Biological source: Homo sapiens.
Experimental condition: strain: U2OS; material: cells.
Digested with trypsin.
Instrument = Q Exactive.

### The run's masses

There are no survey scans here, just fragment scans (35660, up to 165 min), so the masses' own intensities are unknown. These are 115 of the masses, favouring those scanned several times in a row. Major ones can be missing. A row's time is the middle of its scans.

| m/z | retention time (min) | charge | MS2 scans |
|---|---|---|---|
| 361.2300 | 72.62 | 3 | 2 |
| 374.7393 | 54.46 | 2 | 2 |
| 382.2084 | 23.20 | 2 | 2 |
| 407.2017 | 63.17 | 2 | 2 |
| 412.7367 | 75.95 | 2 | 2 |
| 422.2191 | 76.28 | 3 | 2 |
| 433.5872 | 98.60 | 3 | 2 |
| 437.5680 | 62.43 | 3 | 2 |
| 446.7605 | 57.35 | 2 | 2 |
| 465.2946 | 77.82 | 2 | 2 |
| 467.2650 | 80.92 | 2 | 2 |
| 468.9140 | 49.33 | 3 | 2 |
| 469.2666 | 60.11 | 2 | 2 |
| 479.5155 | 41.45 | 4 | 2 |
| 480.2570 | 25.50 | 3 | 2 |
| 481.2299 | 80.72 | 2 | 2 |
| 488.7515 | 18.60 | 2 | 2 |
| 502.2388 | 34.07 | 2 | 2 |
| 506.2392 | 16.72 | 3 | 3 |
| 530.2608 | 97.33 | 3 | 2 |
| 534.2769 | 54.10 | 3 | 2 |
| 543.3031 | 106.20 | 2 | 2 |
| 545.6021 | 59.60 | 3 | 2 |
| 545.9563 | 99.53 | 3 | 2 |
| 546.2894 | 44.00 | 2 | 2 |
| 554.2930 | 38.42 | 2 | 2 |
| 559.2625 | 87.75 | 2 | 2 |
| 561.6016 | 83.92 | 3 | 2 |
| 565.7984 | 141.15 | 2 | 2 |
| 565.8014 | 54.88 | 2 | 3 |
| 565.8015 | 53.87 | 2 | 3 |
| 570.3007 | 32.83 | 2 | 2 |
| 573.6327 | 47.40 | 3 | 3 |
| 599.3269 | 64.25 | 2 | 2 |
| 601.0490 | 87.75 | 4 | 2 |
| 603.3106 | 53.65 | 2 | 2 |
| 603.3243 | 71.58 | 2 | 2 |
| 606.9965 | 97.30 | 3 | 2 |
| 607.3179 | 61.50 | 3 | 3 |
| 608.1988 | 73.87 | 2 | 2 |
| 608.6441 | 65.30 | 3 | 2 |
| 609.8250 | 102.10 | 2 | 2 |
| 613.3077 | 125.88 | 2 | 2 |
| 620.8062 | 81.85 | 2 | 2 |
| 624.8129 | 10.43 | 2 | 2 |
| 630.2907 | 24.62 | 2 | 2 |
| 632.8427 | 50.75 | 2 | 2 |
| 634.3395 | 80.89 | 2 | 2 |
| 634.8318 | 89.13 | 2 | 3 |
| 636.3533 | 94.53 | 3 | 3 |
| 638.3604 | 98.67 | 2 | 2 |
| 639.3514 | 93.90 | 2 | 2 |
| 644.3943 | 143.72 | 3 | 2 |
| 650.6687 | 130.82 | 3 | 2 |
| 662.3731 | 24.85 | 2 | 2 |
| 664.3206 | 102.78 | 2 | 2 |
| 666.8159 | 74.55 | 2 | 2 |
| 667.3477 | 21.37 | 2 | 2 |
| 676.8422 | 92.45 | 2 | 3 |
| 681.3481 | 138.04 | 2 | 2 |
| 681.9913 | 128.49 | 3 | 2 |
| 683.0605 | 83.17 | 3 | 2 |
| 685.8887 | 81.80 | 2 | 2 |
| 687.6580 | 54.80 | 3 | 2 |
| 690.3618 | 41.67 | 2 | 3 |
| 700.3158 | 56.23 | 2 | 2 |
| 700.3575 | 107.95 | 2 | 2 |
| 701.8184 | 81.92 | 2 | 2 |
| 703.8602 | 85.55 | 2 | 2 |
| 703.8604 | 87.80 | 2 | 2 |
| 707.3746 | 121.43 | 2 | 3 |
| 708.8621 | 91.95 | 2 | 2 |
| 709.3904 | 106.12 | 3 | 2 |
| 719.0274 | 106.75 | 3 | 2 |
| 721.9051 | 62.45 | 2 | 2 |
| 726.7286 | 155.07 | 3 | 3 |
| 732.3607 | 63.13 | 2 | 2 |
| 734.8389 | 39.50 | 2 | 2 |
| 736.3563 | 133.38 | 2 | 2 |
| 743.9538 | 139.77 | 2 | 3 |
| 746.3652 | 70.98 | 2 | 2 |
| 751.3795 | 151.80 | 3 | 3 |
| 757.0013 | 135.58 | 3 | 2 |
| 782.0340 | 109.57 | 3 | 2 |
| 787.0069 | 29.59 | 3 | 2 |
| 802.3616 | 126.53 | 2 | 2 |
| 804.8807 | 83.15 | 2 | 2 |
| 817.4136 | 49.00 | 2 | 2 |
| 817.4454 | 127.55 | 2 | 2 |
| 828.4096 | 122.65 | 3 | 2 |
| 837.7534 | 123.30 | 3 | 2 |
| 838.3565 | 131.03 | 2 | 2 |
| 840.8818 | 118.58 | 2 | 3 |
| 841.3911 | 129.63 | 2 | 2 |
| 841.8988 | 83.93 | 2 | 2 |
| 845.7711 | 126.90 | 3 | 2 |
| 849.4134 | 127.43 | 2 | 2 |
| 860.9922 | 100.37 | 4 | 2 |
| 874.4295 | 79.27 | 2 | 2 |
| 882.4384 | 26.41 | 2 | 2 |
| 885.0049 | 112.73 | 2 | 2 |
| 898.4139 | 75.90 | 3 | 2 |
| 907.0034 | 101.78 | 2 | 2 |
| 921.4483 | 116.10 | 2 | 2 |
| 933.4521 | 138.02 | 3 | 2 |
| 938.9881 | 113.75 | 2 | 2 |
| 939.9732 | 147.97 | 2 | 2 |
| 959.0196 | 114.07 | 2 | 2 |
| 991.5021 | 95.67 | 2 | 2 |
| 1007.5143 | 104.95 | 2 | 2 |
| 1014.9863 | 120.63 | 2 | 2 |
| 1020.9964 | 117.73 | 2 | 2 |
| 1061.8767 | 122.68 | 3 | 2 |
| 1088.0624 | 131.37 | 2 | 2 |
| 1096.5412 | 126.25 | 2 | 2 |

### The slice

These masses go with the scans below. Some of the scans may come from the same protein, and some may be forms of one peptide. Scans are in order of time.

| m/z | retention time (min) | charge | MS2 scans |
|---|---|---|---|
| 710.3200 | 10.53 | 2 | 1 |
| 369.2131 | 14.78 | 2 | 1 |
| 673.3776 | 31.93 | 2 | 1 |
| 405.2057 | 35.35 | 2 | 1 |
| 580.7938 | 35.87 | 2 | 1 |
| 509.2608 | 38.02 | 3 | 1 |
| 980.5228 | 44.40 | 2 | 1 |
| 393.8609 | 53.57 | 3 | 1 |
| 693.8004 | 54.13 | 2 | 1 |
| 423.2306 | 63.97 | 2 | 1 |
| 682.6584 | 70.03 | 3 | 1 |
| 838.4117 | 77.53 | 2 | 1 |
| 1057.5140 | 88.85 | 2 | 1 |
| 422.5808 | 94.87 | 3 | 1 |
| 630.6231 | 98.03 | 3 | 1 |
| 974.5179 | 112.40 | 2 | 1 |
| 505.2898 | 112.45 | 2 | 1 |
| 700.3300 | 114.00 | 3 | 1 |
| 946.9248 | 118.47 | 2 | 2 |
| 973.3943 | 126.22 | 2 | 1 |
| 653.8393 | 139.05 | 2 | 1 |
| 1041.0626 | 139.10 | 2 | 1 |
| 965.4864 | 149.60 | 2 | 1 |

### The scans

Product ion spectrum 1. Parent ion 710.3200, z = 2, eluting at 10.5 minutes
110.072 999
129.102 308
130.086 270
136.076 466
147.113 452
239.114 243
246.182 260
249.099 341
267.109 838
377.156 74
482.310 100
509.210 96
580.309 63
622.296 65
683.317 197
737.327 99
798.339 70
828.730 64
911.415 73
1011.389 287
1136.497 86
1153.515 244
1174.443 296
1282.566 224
Peptide: HEQNIDCGGGYVK (prob. 99%)
Ion assignments: 110.072 immonium H | 267.109 b2 | 136.076 immonium Y | 147.113 y1 | 249.099 b2-H2O | 129.102 y1-H2O | 1174.443 b11 | 1011.389 b10 | 130.086 y1-NH3 | 246.182 y2 | 1153.515 y11 | 239.114 a2 | 1282.566 y12 | 683.317 y7 | 737.327 b6 | 509.210 b4 | 1136.497 y11-NH3 | 377.156 b3-H2O | 911.415 y9 | 798.339 y8 | 622.296 b5 | 580.309 y6

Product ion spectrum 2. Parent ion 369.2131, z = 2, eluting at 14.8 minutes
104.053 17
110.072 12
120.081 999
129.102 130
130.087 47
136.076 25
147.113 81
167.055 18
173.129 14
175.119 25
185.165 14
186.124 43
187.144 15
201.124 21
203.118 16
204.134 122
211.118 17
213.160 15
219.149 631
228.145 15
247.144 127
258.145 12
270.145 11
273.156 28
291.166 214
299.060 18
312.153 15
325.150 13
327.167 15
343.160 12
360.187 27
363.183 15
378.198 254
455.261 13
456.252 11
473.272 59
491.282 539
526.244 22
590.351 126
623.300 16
Peptide: FVLSSGK (prob. 99%)
Ion assignments: 120.081 immonium F | 219.149 a2 | 491.282 y5 | 378.198 y4 | 291.166 y3 | 129.102 y1-H2O | 247.144 b2 | 590.351 y6 | 204.134 y2 | 147.113 y1 | 473.272 y5-H2O | 130.087 y1-NH3 | 186.124 y2-H2O | 273.156 y3-H2O | 360.187 y4-H2O | 201.124 int LS | 213.160 int VL | 185.165 int VL-CO | 173.129 int LS-CO

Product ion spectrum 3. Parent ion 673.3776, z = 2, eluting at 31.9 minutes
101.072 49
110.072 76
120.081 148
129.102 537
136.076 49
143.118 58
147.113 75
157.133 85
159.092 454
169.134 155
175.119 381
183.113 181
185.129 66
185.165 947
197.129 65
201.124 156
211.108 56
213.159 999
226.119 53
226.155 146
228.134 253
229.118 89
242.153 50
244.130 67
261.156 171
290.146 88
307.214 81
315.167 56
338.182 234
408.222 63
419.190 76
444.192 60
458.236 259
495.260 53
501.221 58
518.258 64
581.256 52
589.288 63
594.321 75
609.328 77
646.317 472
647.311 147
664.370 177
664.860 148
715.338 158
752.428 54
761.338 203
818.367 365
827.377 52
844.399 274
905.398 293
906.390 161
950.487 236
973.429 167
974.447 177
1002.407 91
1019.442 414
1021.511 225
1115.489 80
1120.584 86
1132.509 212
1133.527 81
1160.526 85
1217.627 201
Peptide: KPVAGALDVSFNK (prob. 99%)
Ion assignments: 129.102 y1-H2O | 950.487 y9 | 1021.511 y10 | 664.370 prec-H2O^2+ | 261.156 y2 | 120.081 immonium F | 664.860 prec-NH3^2+ | 226.155 b2 | 1120.584 y11 | 307.214 b3-H2O | 609.328 y12^2+ | 147.113 y1 | 594.321 y5 | 244.130 y2-NH3 | 408.222 y3 | 752.428 b8 | 495.260 y4

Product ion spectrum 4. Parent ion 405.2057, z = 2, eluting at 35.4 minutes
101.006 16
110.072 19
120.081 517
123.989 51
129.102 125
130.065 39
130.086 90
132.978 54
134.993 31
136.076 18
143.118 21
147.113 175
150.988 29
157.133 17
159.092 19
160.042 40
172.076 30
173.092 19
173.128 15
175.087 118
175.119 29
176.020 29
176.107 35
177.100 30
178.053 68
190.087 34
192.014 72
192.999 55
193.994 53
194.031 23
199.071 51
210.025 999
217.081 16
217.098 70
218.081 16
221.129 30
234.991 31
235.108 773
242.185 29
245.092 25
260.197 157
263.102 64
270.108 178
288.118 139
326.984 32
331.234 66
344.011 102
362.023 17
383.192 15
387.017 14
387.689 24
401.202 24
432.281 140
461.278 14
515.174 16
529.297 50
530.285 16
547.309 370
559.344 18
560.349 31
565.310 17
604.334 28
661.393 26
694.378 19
Peptide: DFDTALK (prob. 99%)
Ion assignments: 235.108 a2 | 120.081 immonium F | 547.309 y5 | 270.108 int DTA-H2O | 147.113 y1 | 260.197 y2 | 432.281 y4 | 288.118 int DTA | 129.102 y1-H2O | 130.086 y1-NH3 | 331.234 y3 | 263.102 b2 | 199.071 int DT-H2O | 529.297 y5-H2O | 242.185 y2-H2O | 245.092 b2-H2O | 401.202 int DTAL | 173.092 int TA | 694.378 y6 | 217.081 int DT | 530.285 y5-NH3

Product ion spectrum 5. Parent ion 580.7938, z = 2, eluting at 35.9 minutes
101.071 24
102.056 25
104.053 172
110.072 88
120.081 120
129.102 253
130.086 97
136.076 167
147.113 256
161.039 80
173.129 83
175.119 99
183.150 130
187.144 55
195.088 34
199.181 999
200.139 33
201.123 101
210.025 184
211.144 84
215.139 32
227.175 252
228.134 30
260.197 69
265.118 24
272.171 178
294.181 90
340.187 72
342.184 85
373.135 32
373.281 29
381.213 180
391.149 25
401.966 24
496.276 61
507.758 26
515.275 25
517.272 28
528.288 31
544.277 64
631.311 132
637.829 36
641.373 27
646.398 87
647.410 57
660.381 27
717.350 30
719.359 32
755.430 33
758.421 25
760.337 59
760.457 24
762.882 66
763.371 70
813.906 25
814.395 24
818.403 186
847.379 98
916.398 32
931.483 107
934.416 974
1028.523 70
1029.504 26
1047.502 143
Peptide: IISSESYSFK (prob. 99%)
Ion assignments: 199.181 a2 | 934.416 y8 | 147.113 y1 | 129.102 y1-H2O | 227.175 b2 | 381.213 y3 | 136.076 immonium Y | 1047.502 y9 | 631.311 y5 | 120.081 immonium F | 201.123 int IS | 847.379 y7 | 130.086 y1-NH3 | 294.181 y2 | 173.129 int IS-CO | 544.277 y4 | 916.398 y8-H2O | 102.056 immonium E | 391.149 int SSES

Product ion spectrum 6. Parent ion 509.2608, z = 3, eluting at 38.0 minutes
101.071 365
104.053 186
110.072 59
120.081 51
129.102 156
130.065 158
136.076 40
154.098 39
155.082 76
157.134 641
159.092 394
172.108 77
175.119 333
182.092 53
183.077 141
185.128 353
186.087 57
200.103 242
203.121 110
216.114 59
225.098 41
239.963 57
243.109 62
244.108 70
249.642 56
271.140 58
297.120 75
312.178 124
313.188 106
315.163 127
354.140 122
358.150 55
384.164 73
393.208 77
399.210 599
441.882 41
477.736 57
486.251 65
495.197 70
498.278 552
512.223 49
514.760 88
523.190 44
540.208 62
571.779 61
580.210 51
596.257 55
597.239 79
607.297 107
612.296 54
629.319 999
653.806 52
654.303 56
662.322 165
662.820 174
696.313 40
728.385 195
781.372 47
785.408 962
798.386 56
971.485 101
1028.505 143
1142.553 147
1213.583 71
Peptide: LAQANGWGVMVSHR (prob. 99%)
Ion assignments: 629.319 y5 | 785.408 y7 | 157.134 a2 | 399.210 y3 | 498.278 y4 | 159.092 immonium W | 101.071 immonium Q | 185.128 b2 | 175.119 y1 | 200.103 int AQ | 728.385 y6 | 104.053 immonium M | 662.820 y12-NH3^2+ | 662.322 y12-H2O^2+ | 1142.553 y10 | 1028.505 b10 | 315.163 y5^2+ | 312.178 y2 | 607.297 y11^2+ | 313.188 b3 | 971.485 y8 | 514.760 y9^2+ | 172.108 int AQ-CO | 393.208 y7^2+ | 1213.583 y11 | 244.108 int GW | 486.251 y8^2+ | 243.109 int ANG | 571.779 y10^2+ | 216.114 int GW-CO | 110.072 immonium H | 271.140 int AQA | 186.087 int AN | 477.736 y8-NH3^2+ | 798.386 b8 | 249.642 y4^2+ | 358.150 int NGW | 612.296 y5-NH3 | 225.098 int SH

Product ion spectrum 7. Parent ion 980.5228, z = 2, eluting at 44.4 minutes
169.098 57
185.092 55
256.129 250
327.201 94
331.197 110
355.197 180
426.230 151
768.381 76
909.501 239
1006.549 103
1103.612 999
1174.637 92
Peptide: SPAVATSTAAPPPPSSPLPSK (prob. 90%)
Ion assignments: 1103.612 y11 | 256.129 b3 | 909.501 y9 | 355.197 b4 | 426.230 b5 | 331.197 y3 | 1006.549 y10 | 327.201 a4 | 1174.637 y12 | 768.381 b9-H2O | 169.098 int PA | 185.092 b2

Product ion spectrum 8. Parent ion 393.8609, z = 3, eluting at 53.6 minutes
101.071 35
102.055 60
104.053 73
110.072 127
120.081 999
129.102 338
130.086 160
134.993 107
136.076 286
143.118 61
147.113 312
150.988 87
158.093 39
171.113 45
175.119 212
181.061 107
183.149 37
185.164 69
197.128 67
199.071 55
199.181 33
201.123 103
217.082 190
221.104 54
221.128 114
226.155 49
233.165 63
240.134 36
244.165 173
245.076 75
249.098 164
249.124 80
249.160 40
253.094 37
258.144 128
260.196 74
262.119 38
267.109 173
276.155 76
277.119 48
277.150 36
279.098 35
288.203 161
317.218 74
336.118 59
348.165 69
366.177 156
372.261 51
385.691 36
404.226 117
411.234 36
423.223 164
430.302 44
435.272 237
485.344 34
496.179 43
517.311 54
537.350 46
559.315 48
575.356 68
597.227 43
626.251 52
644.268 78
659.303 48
Peptide: EHVYDLFEK (prob. 99%)
Ion assignments: 120.081 immonium F | 129.102 y1-H2O | 147.113 y1 | 136.076 immonium Y | 267.109 b2 | 249.098 b2-H2O | 423.223 y3 | 130.086 y1-NH3 | 366.177 b3 | 258.144 y2-H2O | 110.072 immonium H | 249.124 int FE-CO | 644.268 b5 | 276.155 y2 | 348.165 b3-H2O | 102.055 a1 | 626.251 b5-H2O | 277.119 int FE | 279.098 int YD

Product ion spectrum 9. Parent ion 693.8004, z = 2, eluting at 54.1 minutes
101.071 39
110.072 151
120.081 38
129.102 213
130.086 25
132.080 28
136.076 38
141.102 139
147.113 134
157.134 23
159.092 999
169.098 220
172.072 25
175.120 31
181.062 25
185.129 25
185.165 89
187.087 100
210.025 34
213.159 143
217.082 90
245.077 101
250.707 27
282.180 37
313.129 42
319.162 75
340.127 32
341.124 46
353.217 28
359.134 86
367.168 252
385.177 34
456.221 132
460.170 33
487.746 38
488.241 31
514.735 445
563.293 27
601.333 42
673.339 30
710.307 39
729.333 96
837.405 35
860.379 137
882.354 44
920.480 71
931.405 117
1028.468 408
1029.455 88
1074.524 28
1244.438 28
Peptide: DGWPAMC(cam)IHGDK (prob. 99%)
Ion assignments: 159.092 immonium W | 514.735 y9^2+ | 1028.468 y9 | 169.098 int PA | 129.102 y1-H2O | 110.072 immonium H | 141.102 int PA-CO | 860.379 y7 | 147.113 y1 | 456.221 y4 | 931.405 y8 | 729.333 y6 | 359.134 b3 | 319.162 y3 | 341.124 b3-H2O | 710.307 int PAMC(cam)IH | 460.170 int PAMC(cam) | 130.086 y1-NH3

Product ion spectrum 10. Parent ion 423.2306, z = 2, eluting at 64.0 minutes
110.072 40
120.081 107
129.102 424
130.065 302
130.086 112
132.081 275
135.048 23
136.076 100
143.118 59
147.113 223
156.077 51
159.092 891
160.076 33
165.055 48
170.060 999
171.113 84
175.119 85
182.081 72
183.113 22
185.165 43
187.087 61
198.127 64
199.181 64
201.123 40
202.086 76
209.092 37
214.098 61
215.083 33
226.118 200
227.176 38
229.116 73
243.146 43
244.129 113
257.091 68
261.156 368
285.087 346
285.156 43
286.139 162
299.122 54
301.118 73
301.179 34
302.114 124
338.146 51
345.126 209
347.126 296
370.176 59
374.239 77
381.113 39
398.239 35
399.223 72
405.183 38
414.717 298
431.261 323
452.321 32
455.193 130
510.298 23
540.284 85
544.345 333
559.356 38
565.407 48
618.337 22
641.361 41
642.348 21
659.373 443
Peptide: WDLGLNK (prob. 99%)
Ion assignments: 159.092 immonium W | 659.373 y6 | 129.102 y1-H2O | 261.156 y2 | 544.345 y5 | 431.261 y4 | 414.717 prec-NH3^2+ | 147.113 y1 | 286.139 int DLG | 302.114 b2 | 244.129 y2-NH3 | 130.086 y1-NH3 | 374.239 y3 | 399.223 int DLGL | 285.156 int GLN | 243.146 y2-H2O | 641.361 y6-H2O | 398.239 int LGLN | 642.348 y6-NH3

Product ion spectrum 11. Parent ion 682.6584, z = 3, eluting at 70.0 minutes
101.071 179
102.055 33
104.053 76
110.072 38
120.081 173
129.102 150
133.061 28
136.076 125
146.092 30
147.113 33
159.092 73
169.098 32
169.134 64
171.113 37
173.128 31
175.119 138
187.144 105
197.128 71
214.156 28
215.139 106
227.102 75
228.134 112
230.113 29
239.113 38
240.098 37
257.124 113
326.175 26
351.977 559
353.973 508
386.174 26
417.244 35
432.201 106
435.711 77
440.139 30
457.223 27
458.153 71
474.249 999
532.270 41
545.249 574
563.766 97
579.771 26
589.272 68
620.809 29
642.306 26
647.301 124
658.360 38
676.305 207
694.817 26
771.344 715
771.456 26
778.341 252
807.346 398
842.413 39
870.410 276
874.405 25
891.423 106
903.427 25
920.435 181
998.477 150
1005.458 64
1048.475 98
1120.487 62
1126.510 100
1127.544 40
Peptide: RAMADPEVQQIMSDPAMR (prob. 99%)
Ion assignments: 474.249 y4 | 771.344 b7 | 545.249 b5 | 807.346 y7 | 870.410 b8 | 778.341 b14-NH3^2+ | 676.305 y6 | 920.435 y8 | 101.071 immonium Q | 998.477 b9 | 175.119 y1 | 257.124 int QQ | 228.134 int VQ | 1126.510 b10 | 1048.475 y9 | 563.766 b10^2+ | 435.711 b8^2+ | 104.053 immonium M | 227.102 int PE | 589.272 y5 | 842.413 a8 | 102.055 immonium E | 169.098 int PA | 457.223 y4-NH3 | 642.306 b6 | 386.174 b7^2+ | 579.771 y10-H2O^2+
Probably co-isolated: GSTDNLMDDIER/2 at m/z 683.30, with 417.244 y3 | 532.270 y4 | 647.301 y5 | 891.423 y7 | 1005.458 y8 | 1120.487 y9

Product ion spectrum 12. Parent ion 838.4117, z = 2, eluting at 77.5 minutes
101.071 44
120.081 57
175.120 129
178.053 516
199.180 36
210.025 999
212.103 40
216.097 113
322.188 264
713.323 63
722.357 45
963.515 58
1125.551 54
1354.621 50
Peptide: SQPERDWVLNEFR (prob. 90%)
Ion assignments: 322.188 y2 | 175.120 y1 | 216.097 b2 | 713.323 b6 | 963.515 y7 | 120.081 immonium F | 1354.621 b11 | 722.357 y11-NH3^2+ | 101.071 immonium Q

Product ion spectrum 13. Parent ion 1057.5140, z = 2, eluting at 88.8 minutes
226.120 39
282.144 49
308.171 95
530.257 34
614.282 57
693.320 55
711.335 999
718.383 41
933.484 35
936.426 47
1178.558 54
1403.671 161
Peptide: SSVWGPPDAC(cam)RGDLRDVAR (prob. 60%); anything else (prob. 40%)
Ion assignments: 711.335 b7 | 1403.671 y12 | 614.282 b6

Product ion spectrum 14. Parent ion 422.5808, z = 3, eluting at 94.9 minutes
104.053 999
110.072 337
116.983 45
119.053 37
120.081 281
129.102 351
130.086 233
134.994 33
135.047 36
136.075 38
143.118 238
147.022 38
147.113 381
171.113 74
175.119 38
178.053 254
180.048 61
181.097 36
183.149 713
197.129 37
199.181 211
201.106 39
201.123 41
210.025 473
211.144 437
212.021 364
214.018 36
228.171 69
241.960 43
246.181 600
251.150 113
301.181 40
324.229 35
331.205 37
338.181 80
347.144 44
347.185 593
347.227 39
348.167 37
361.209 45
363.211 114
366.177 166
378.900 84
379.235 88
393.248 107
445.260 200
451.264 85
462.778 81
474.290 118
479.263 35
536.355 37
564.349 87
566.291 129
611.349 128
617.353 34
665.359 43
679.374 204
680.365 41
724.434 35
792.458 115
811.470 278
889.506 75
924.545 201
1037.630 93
Peptide: MPLLSLHLDVK (prob. 99%)
Ion assignments: 104.053 immonium M | 246.181 y2 | 147.113 y1 | 129.102 y1-H2O | 110.072 immonium H | 811.470 y7 | 130.086 y1-NH3 | 924.545 y8 | 366.177 int HLD | 611.349 y5 | 474.290 y4 | 792.458 b7 | 1037.630 y9 | 379.235 y10^3+ M+1 | 451.264 int LSLH | 378.900 y10^3+ | 462.778 y8^2+ | 338.181 int SLH | 228.171 y2-H2O | 361.209 y3 | 201.106 a2 | 479.263 int LHLD | 324.229 int PLL | 724.434 y6

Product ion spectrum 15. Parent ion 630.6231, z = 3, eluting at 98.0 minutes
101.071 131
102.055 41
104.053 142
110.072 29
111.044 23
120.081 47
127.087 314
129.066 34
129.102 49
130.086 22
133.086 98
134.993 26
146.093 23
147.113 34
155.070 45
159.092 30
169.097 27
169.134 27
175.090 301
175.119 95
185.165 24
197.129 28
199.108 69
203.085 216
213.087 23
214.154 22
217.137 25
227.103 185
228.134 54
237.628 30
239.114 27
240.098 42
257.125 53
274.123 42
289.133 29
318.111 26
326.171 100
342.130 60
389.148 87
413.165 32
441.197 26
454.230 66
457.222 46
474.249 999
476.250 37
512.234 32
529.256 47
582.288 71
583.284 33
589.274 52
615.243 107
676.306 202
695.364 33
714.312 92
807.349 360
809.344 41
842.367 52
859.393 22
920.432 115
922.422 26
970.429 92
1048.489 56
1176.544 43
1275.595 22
Relative to scan 11, this peptide measures about 156.11 Da lighter. Shared peaks include scan 11's y1, y4, y5, y6, y7, y8 and y9. Shifted by that mass: that scan's b5 to 389.148 (b4 here), b7 to 615.243 (b6 here), b8 to 714.312 (b7 here), b9 to 842.367 (b8 here).
Peptide: AMADPEVQQIMSDPAMR (prob. 99%)
Ion assignments: 474.249 y4 | 807.349 y7 | 175.090 a2 | 203.085 b2 | 676.306 y6 | 227.103 int PE | 104.053 immonium M | 101.071 immonium Q | 920.432 y8 | 615.243 b6 | 326.171 int PEV | 175.119 y1 | 970.429 b9 | 714.312 b7 | 389.148 b4 | 582.288 int PEVQQ | 199.108 int PE-CO | 454.230 int PEVQ | 342.130 int DPE | 1048.489 y9 | 228.134 int VQ | 257.125 int QQ | 842.367 b8 | 589.274 y5 | 457.222 y4-NH3 | 1176.544 y10 | 274.123 b3 | 102.055 immonium E | 413.165 int ADPE | 237.628 y4^2+ | 289.133 y2-NH3 | 169.097 int PA | 441.197 int DPEV | 318.111 int MAD | 213.087 int DP

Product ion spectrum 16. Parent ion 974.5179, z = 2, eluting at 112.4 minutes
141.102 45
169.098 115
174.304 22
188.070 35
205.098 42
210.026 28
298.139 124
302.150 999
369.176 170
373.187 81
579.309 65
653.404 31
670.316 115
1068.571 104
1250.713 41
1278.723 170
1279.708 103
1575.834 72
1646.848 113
Peptide: RQLAALGQTEPLPAEAPW (prob. 90%)
Ion assignments: 302.150 y2 | 369.176 int PAEA | 1278.723 b12 | 298.139 int PAE | 169.098 int PA | 670.316 y6 | 1646.848 y16-NH3 | 1068.571 b10 | 373.187 y3 | 1575.834 b15 | 579.309 int PLPAEA | 141.102 int PA-CO | 205.098 y1 | 1250.713 a12 | 653.404 b6

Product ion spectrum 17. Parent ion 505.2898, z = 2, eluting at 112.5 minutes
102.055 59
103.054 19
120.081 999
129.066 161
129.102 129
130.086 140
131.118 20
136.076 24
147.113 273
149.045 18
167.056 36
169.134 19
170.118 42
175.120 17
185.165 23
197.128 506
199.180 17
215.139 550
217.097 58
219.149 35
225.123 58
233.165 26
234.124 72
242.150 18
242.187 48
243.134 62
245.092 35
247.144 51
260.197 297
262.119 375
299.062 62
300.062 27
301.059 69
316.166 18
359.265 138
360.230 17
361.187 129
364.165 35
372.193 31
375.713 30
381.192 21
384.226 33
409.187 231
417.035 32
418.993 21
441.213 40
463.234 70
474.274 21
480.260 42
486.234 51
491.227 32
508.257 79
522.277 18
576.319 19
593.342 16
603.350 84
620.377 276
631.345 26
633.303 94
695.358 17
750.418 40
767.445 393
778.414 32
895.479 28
Peptide: EIFNFVLK (prob. 99%)
Ion assignments: 120.081 immonium F | 215.139 a2 | 767.445 y6 | 262.119 int FN | 260.197 y2 | 620.377 y5 | 147.113 y1 | 409.187 int FNF | 130.086 y1-NH3 | 359.265 y3 | 129.102 y1-H2O | 361.187 int NFV | 633.303 b5-H2O | 603.350 y5-NH3 | 508.257 int FNFV | 234.124 int FN-CO | 243.134 b2 | 102.055 a1 | 225.123 b2-H2O | 486.234 b4-H2O | 247.144 int FV | 242.187 y2-H2O | 750.418 y6-NH3 | 219.149 int FV-CO | 384.226 y6^2+ | 372.193 b3-H2O | 375.713 y6-NH3^2+ | 474.274 int NFVL | 360.230 int FVL

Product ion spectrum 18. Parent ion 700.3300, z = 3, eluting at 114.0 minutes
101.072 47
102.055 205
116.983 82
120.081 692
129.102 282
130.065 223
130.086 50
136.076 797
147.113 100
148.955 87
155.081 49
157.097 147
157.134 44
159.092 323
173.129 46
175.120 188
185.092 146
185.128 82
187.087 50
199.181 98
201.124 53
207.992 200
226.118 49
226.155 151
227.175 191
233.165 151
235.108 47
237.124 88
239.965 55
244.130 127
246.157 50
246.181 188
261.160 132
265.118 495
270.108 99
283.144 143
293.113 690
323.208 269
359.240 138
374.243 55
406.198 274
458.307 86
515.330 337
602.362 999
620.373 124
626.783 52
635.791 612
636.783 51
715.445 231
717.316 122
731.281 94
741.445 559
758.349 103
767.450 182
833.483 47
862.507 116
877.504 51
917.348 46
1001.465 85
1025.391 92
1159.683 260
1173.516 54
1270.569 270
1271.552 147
Peptide: YELLFYPGDGSVEMHDVK (prob. 99%)
Ion assignments: 136.076 immonium Y | 120.081 immonium F | 293.113 b2 | 635.791 y12^2+ | 265.118 a2 | 129.102 y1-H2O | 406.198 b3 | 1270.569 y12 | 102.055 immonium E | 246.181 y2 | 244.130 int GSV | 717.316 y13^2+ | 758.349 y6 | 147.113 y1 | 270.108 int PGD | 1001.465 y9 | 374.243 int LLF | 1173.516 y11 | 626.783 y12-H2O^2+ | 130.086 y1-NH3 | 226.118 int GSV-H2O

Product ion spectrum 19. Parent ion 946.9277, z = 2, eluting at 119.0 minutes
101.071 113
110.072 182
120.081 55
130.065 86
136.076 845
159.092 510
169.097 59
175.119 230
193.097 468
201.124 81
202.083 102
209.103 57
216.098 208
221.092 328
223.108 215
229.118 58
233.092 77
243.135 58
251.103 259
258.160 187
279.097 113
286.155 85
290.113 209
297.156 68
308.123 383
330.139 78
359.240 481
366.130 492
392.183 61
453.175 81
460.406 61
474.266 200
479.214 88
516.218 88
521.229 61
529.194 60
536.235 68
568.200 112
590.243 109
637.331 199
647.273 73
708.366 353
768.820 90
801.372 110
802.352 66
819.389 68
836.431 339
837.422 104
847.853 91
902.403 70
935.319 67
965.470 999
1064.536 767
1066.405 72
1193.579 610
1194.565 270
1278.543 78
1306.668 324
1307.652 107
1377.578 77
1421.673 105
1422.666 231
Peptide: GYSYDLEVEQAYDLAR at M+1 (prob. 50%); anything else (prob. 50%)
Ion assignments: 965.470 y8 | 136.076 immonium Y | 1064.536 y9 | 1193.579 y10 | 366.130 int SYD | 359.240 y3 | 193.097 a2 | 308.123 b3 | 708.366 y6 | 836.431 y7 | 221.092 b2 | 1306.668 y11 | 251.103 int YS | 175.119 y1 | 223.108 int YS-CO | 290.113 b3-H2O | 474.266 y4 | 637.331 y5 | 279.097 int YD | 101.071 immonium Q | 568.200 b5-H2O | 479.214 int SYDL | 453.175 b4-H2O | 201.124 int DL-CO | 233.092 int YS-H2O | 819.389 y7-NH3 | 392.183 int YDL | 529.194 int YSYD | 229.118 int DL | 243.135 int LE

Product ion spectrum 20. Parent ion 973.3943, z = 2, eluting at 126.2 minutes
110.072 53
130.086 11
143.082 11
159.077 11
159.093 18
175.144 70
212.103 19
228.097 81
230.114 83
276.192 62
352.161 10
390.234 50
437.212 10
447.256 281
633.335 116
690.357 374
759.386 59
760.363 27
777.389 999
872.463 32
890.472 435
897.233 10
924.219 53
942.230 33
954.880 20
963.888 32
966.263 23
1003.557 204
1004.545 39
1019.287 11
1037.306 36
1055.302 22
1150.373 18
Peptide: no peptide assigned

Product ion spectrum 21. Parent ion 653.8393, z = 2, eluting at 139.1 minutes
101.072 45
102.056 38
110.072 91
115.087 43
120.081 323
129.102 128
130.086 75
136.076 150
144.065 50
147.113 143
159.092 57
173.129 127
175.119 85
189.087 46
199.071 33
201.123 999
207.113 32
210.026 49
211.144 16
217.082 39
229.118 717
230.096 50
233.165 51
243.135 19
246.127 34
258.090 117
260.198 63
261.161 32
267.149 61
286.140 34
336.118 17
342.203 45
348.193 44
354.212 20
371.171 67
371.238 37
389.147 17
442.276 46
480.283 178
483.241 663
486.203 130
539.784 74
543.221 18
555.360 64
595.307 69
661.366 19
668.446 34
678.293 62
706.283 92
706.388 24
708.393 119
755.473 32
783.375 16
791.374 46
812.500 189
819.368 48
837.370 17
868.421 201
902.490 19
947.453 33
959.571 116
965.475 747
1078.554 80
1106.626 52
Peptide: DILPC(cam)LDGYLK (prob. 99%)
Ion assignments: 201.123 a2 | 965.475 y8 | 229.118 b2 | 483.241 y8^2+ | 868.421 y7 | 480.283 y4 | 136.076 immonium Y | 147.113 y1 | 486.203 int PC(cam)LD | 129.102 y1-H2O | 708.393 y6 | 258.090 int PC(cam) | 706.283 int PC(cam)LDGY | 1078.554 y9 | 130.086 y1-NH3 | 539.784 y9^2+ | 595.307 y5 | 371.171 int LPC(cam) | 260.198 y2 | 230.096 int PC(cam)-CO | 342.203 b3 | 286.140 int LDG | 543.221 int PC(cam)LDG | 336.118 int DGY | 389.147 int C(cam)LD | 211.144 int LP

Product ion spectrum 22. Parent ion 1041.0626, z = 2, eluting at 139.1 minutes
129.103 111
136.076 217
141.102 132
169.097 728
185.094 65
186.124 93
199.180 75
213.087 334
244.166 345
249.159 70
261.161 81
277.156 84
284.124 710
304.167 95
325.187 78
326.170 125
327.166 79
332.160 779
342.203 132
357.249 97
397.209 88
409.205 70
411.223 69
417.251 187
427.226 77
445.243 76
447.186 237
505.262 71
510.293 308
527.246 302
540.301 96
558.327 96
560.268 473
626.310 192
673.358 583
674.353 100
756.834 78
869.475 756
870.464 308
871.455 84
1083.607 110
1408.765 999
Peptide: ILDPAYPDITLPLNSDVPK (prob. 90%)
Ion assignments: 1408.765 y13 | 332.160 int PAY | 869.475 y8 | 284.124 int DPA | 673.358 b6 | 244.166 y2 | 870.464 y16^2+ | 510.293 b5 | 527.246 int PLNSD | 447.186 int DPAY | 136.076 immonium Y | 342.203 b3 | 326.170 int LDP | 129.103 y1-H2O | 1083.607 y10 | 540.301 int PDITL | 397.209 int LDPA | 325.187 int PLN | 199.180 a2

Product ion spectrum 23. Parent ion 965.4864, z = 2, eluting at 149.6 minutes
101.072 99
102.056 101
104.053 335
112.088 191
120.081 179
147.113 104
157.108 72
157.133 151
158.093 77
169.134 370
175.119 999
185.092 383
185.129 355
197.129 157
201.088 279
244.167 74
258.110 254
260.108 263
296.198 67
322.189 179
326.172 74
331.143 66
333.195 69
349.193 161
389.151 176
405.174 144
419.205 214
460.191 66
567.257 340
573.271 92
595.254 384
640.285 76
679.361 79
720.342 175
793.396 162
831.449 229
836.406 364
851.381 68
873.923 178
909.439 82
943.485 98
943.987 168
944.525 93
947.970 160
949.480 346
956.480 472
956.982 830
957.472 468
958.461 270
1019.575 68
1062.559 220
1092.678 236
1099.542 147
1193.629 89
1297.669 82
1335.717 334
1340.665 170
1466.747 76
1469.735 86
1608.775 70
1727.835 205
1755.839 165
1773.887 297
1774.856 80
Peptide: no peptide assigned

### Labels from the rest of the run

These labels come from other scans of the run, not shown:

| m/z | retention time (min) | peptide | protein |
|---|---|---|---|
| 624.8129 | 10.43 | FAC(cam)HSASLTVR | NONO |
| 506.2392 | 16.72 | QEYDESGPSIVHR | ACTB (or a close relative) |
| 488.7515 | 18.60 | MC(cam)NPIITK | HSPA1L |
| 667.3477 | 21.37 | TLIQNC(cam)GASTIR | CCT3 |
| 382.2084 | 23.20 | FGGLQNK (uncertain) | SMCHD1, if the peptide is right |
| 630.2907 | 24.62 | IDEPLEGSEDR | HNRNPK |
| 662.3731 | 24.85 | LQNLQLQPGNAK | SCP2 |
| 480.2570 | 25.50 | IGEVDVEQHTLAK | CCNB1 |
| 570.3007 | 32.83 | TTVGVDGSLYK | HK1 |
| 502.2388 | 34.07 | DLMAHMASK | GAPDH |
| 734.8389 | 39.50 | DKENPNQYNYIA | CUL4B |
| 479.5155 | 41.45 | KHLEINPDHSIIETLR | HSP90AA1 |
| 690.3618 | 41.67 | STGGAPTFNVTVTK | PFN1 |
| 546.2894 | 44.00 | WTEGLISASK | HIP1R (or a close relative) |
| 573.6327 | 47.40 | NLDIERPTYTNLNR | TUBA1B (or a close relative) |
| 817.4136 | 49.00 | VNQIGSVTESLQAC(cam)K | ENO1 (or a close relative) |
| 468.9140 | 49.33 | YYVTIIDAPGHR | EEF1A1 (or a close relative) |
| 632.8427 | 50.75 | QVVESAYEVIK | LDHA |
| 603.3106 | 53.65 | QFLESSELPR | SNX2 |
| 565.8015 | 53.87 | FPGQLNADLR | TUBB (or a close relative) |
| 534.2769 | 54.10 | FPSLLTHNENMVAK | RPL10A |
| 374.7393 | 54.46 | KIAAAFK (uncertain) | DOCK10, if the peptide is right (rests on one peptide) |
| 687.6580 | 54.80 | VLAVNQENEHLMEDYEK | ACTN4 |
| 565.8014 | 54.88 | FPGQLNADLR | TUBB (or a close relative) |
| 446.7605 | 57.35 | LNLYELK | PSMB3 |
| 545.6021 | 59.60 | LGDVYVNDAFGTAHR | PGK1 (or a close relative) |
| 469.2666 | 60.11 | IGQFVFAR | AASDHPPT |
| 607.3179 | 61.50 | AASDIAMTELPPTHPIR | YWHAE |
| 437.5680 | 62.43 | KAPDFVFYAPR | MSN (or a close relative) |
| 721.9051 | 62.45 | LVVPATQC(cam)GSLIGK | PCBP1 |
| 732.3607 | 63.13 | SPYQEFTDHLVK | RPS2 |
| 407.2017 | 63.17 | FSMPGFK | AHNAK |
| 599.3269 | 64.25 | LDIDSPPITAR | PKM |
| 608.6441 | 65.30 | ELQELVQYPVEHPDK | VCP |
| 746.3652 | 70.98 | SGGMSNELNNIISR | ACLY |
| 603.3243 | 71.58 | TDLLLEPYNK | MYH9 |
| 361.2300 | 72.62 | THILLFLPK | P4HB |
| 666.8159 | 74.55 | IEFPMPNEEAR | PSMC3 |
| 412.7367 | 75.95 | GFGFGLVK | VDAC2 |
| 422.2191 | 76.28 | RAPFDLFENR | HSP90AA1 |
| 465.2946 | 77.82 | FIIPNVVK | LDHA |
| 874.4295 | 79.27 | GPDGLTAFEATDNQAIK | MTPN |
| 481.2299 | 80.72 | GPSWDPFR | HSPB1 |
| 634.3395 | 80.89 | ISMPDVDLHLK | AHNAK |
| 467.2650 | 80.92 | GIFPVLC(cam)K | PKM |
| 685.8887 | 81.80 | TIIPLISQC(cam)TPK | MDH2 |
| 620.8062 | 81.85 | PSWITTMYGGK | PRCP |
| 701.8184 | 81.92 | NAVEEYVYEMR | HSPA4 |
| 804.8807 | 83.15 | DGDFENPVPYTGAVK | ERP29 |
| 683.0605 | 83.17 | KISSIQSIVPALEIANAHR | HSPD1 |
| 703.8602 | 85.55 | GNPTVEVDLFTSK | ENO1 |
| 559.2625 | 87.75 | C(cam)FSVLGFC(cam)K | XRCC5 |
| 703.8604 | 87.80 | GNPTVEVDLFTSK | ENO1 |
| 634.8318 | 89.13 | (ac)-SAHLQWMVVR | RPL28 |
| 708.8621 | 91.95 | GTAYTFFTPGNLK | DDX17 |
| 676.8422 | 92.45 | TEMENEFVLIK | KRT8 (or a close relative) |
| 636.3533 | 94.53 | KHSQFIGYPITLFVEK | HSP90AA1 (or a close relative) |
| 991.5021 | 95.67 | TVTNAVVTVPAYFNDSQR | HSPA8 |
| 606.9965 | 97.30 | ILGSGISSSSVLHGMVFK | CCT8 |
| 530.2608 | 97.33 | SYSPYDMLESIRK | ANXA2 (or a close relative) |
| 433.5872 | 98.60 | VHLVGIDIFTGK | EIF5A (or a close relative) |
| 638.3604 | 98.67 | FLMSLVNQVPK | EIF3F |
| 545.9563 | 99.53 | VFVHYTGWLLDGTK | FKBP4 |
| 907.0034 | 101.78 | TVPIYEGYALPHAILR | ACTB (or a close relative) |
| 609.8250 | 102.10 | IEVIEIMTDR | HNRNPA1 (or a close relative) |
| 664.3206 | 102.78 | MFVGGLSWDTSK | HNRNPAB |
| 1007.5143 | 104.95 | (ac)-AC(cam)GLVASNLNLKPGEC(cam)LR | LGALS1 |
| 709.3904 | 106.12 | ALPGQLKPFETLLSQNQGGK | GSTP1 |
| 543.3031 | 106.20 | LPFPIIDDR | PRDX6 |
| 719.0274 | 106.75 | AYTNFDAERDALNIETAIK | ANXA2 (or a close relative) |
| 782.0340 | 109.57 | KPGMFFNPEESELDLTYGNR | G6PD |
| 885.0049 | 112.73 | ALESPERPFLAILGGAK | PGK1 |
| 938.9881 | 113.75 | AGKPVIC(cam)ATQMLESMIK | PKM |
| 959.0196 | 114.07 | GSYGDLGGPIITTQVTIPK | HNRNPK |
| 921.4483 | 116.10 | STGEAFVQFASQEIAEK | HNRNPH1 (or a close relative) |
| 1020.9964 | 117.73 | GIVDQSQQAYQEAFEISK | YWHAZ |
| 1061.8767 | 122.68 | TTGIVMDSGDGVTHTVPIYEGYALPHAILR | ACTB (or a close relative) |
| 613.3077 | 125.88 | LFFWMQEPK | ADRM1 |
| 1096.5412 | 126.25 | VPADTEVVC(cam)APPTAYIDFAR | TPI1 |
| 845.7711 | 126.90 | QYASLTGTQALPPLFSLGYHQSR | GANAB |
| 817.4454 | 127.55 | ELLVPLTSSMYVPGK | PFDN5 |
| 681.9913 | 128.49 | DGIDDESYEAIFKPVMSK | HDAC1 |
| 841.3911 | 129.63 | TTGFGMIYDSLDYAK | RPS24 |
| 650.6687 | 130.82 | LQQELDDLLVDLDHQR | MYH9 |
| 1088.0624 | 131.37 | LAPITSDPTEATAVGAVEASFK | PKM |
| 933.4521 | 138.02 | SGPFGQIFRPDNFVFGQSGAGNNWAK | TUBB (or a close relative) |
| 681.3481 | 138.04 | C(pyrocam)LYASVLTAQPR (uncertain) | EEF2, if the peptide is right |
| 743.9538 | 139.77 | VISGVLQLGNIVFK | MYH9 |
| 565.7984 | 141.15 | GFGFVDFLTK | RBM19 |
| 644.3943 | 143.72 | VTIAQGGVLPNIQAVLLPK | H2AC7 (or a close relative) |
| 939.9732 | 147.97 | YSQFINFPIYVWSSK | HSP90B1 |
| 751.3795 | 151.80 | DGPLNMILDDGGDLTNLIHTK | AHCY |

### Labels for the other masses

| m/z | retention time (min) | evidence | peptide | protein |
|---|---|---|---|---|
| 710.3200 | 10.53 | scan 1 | HEQNIDCGGGYVK | CALR |
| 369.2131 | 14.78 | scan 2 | FVLSSGK | CALR |
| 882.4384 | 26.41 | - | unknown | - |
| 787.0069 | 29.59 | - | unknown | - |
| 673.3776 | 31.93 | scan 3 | KPVAGALDVSFNK | COPS8 |
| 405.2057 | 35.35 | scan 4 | DFDTALK | STIP1 |
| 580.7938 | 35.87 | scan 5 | IISSESYSFK | PRKDC |
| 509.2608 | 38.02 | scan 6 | LAQANGWGVMVSHR | ENO1 |
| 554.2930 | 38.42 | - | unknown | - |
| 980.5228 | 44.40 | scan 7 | SPAVATSTAAPPPPSSPLPSK | UBAP2L |
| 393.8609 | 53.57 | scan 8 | EHVYDLFEK | SART3 |
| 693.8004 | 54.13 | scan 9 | DGWPAMC(cam)IHGDK | DDX17 |
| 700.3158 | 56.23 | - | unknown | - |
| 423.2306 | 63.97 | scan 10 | WDLGLNK | UPF1 |
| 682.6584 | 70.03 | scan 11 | RAMADPEVQQIMSDPAMR | STIP1 |
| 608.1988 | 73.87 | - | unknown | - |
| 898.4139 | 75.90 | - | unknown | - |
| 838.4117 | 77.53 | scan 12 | SQPERDWVLNEFR | DDX17 |
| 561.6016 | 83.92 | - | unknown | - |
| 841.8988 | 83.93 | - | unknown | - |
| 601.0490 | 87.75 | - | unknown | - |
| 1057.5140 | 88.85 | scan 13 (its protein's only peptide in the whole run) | SSVWGPPDAC(cam)RGDLRDVAR (uncertain) | MIIP, if the peptide is right (rests on one peptide) |
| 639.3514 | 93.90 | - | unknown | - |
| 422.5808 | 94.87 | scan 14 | MPLLSLHLDVK | COMMD8 |
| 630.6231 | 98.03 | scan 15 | AMADPEVQQIMSDPAMR | STIP1 |
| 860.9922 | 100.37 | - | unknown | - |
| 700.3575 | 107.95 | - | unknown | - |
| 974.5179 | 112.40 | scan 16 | RQLAALGQTEPLPAEAPW | ARHGEF2 |
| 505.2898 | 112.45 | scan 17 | EIFNFVLK | PRKDC |
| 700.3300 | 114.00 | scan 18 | YELLFYPGDGSVEMHDVK | NME7 |
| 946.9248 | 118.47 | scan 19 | GYSYDLEVEQAYDLAR at M+1 (uncertain) | PSMB5, if the peptide is right |
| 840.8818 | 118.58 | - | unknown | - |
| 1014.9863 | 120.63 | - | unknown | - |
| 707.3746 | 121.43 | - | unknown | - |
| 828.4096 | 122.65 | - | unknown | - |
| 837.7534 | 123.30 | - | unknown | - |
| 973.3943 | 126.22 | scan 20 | unknown | - |
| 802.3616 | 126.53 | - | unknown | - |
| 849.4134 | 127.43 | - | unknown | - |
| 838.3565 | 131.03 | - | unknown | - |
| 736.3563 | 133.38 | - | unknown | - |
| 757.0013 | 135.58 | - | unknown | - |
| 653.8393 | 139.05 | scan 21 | DILPC(cam)LDGYLK | PRKDC |
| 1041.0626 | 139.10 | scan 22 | ILDPAYPDITLPLNSDVPK | UBE4B |
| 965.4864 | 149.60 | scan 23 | unknown | - |
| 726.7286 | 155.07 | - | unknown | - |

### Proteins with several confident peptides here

- Scans 1 and 2: 2 peptides of Calreticulin (CALR, P27797). These scans cover residues 49-55 and 99-111 of its 417 residues.
- Scans 4, 11 and 15: 3 peptides of Stress-induced-phosphoprotein 1 (STIP1, P31948). These scans cover residues 240-246 and 488-505 of its 543 residues.
- Scans 5, 17 and 21: 3 peptides of DNA-dependent protein kinase catalytic subunit (PRKDC, P78527). These scans cover residues 247-254, 791-801 and 3534-3543 of its 4128 residues.
- Scans 9 and 12: 2 peptides of Probable ATP-dependent RNA helicase DDX17 (DDX17, Q92841). These scans cover residues 441-465 of its 729 residues.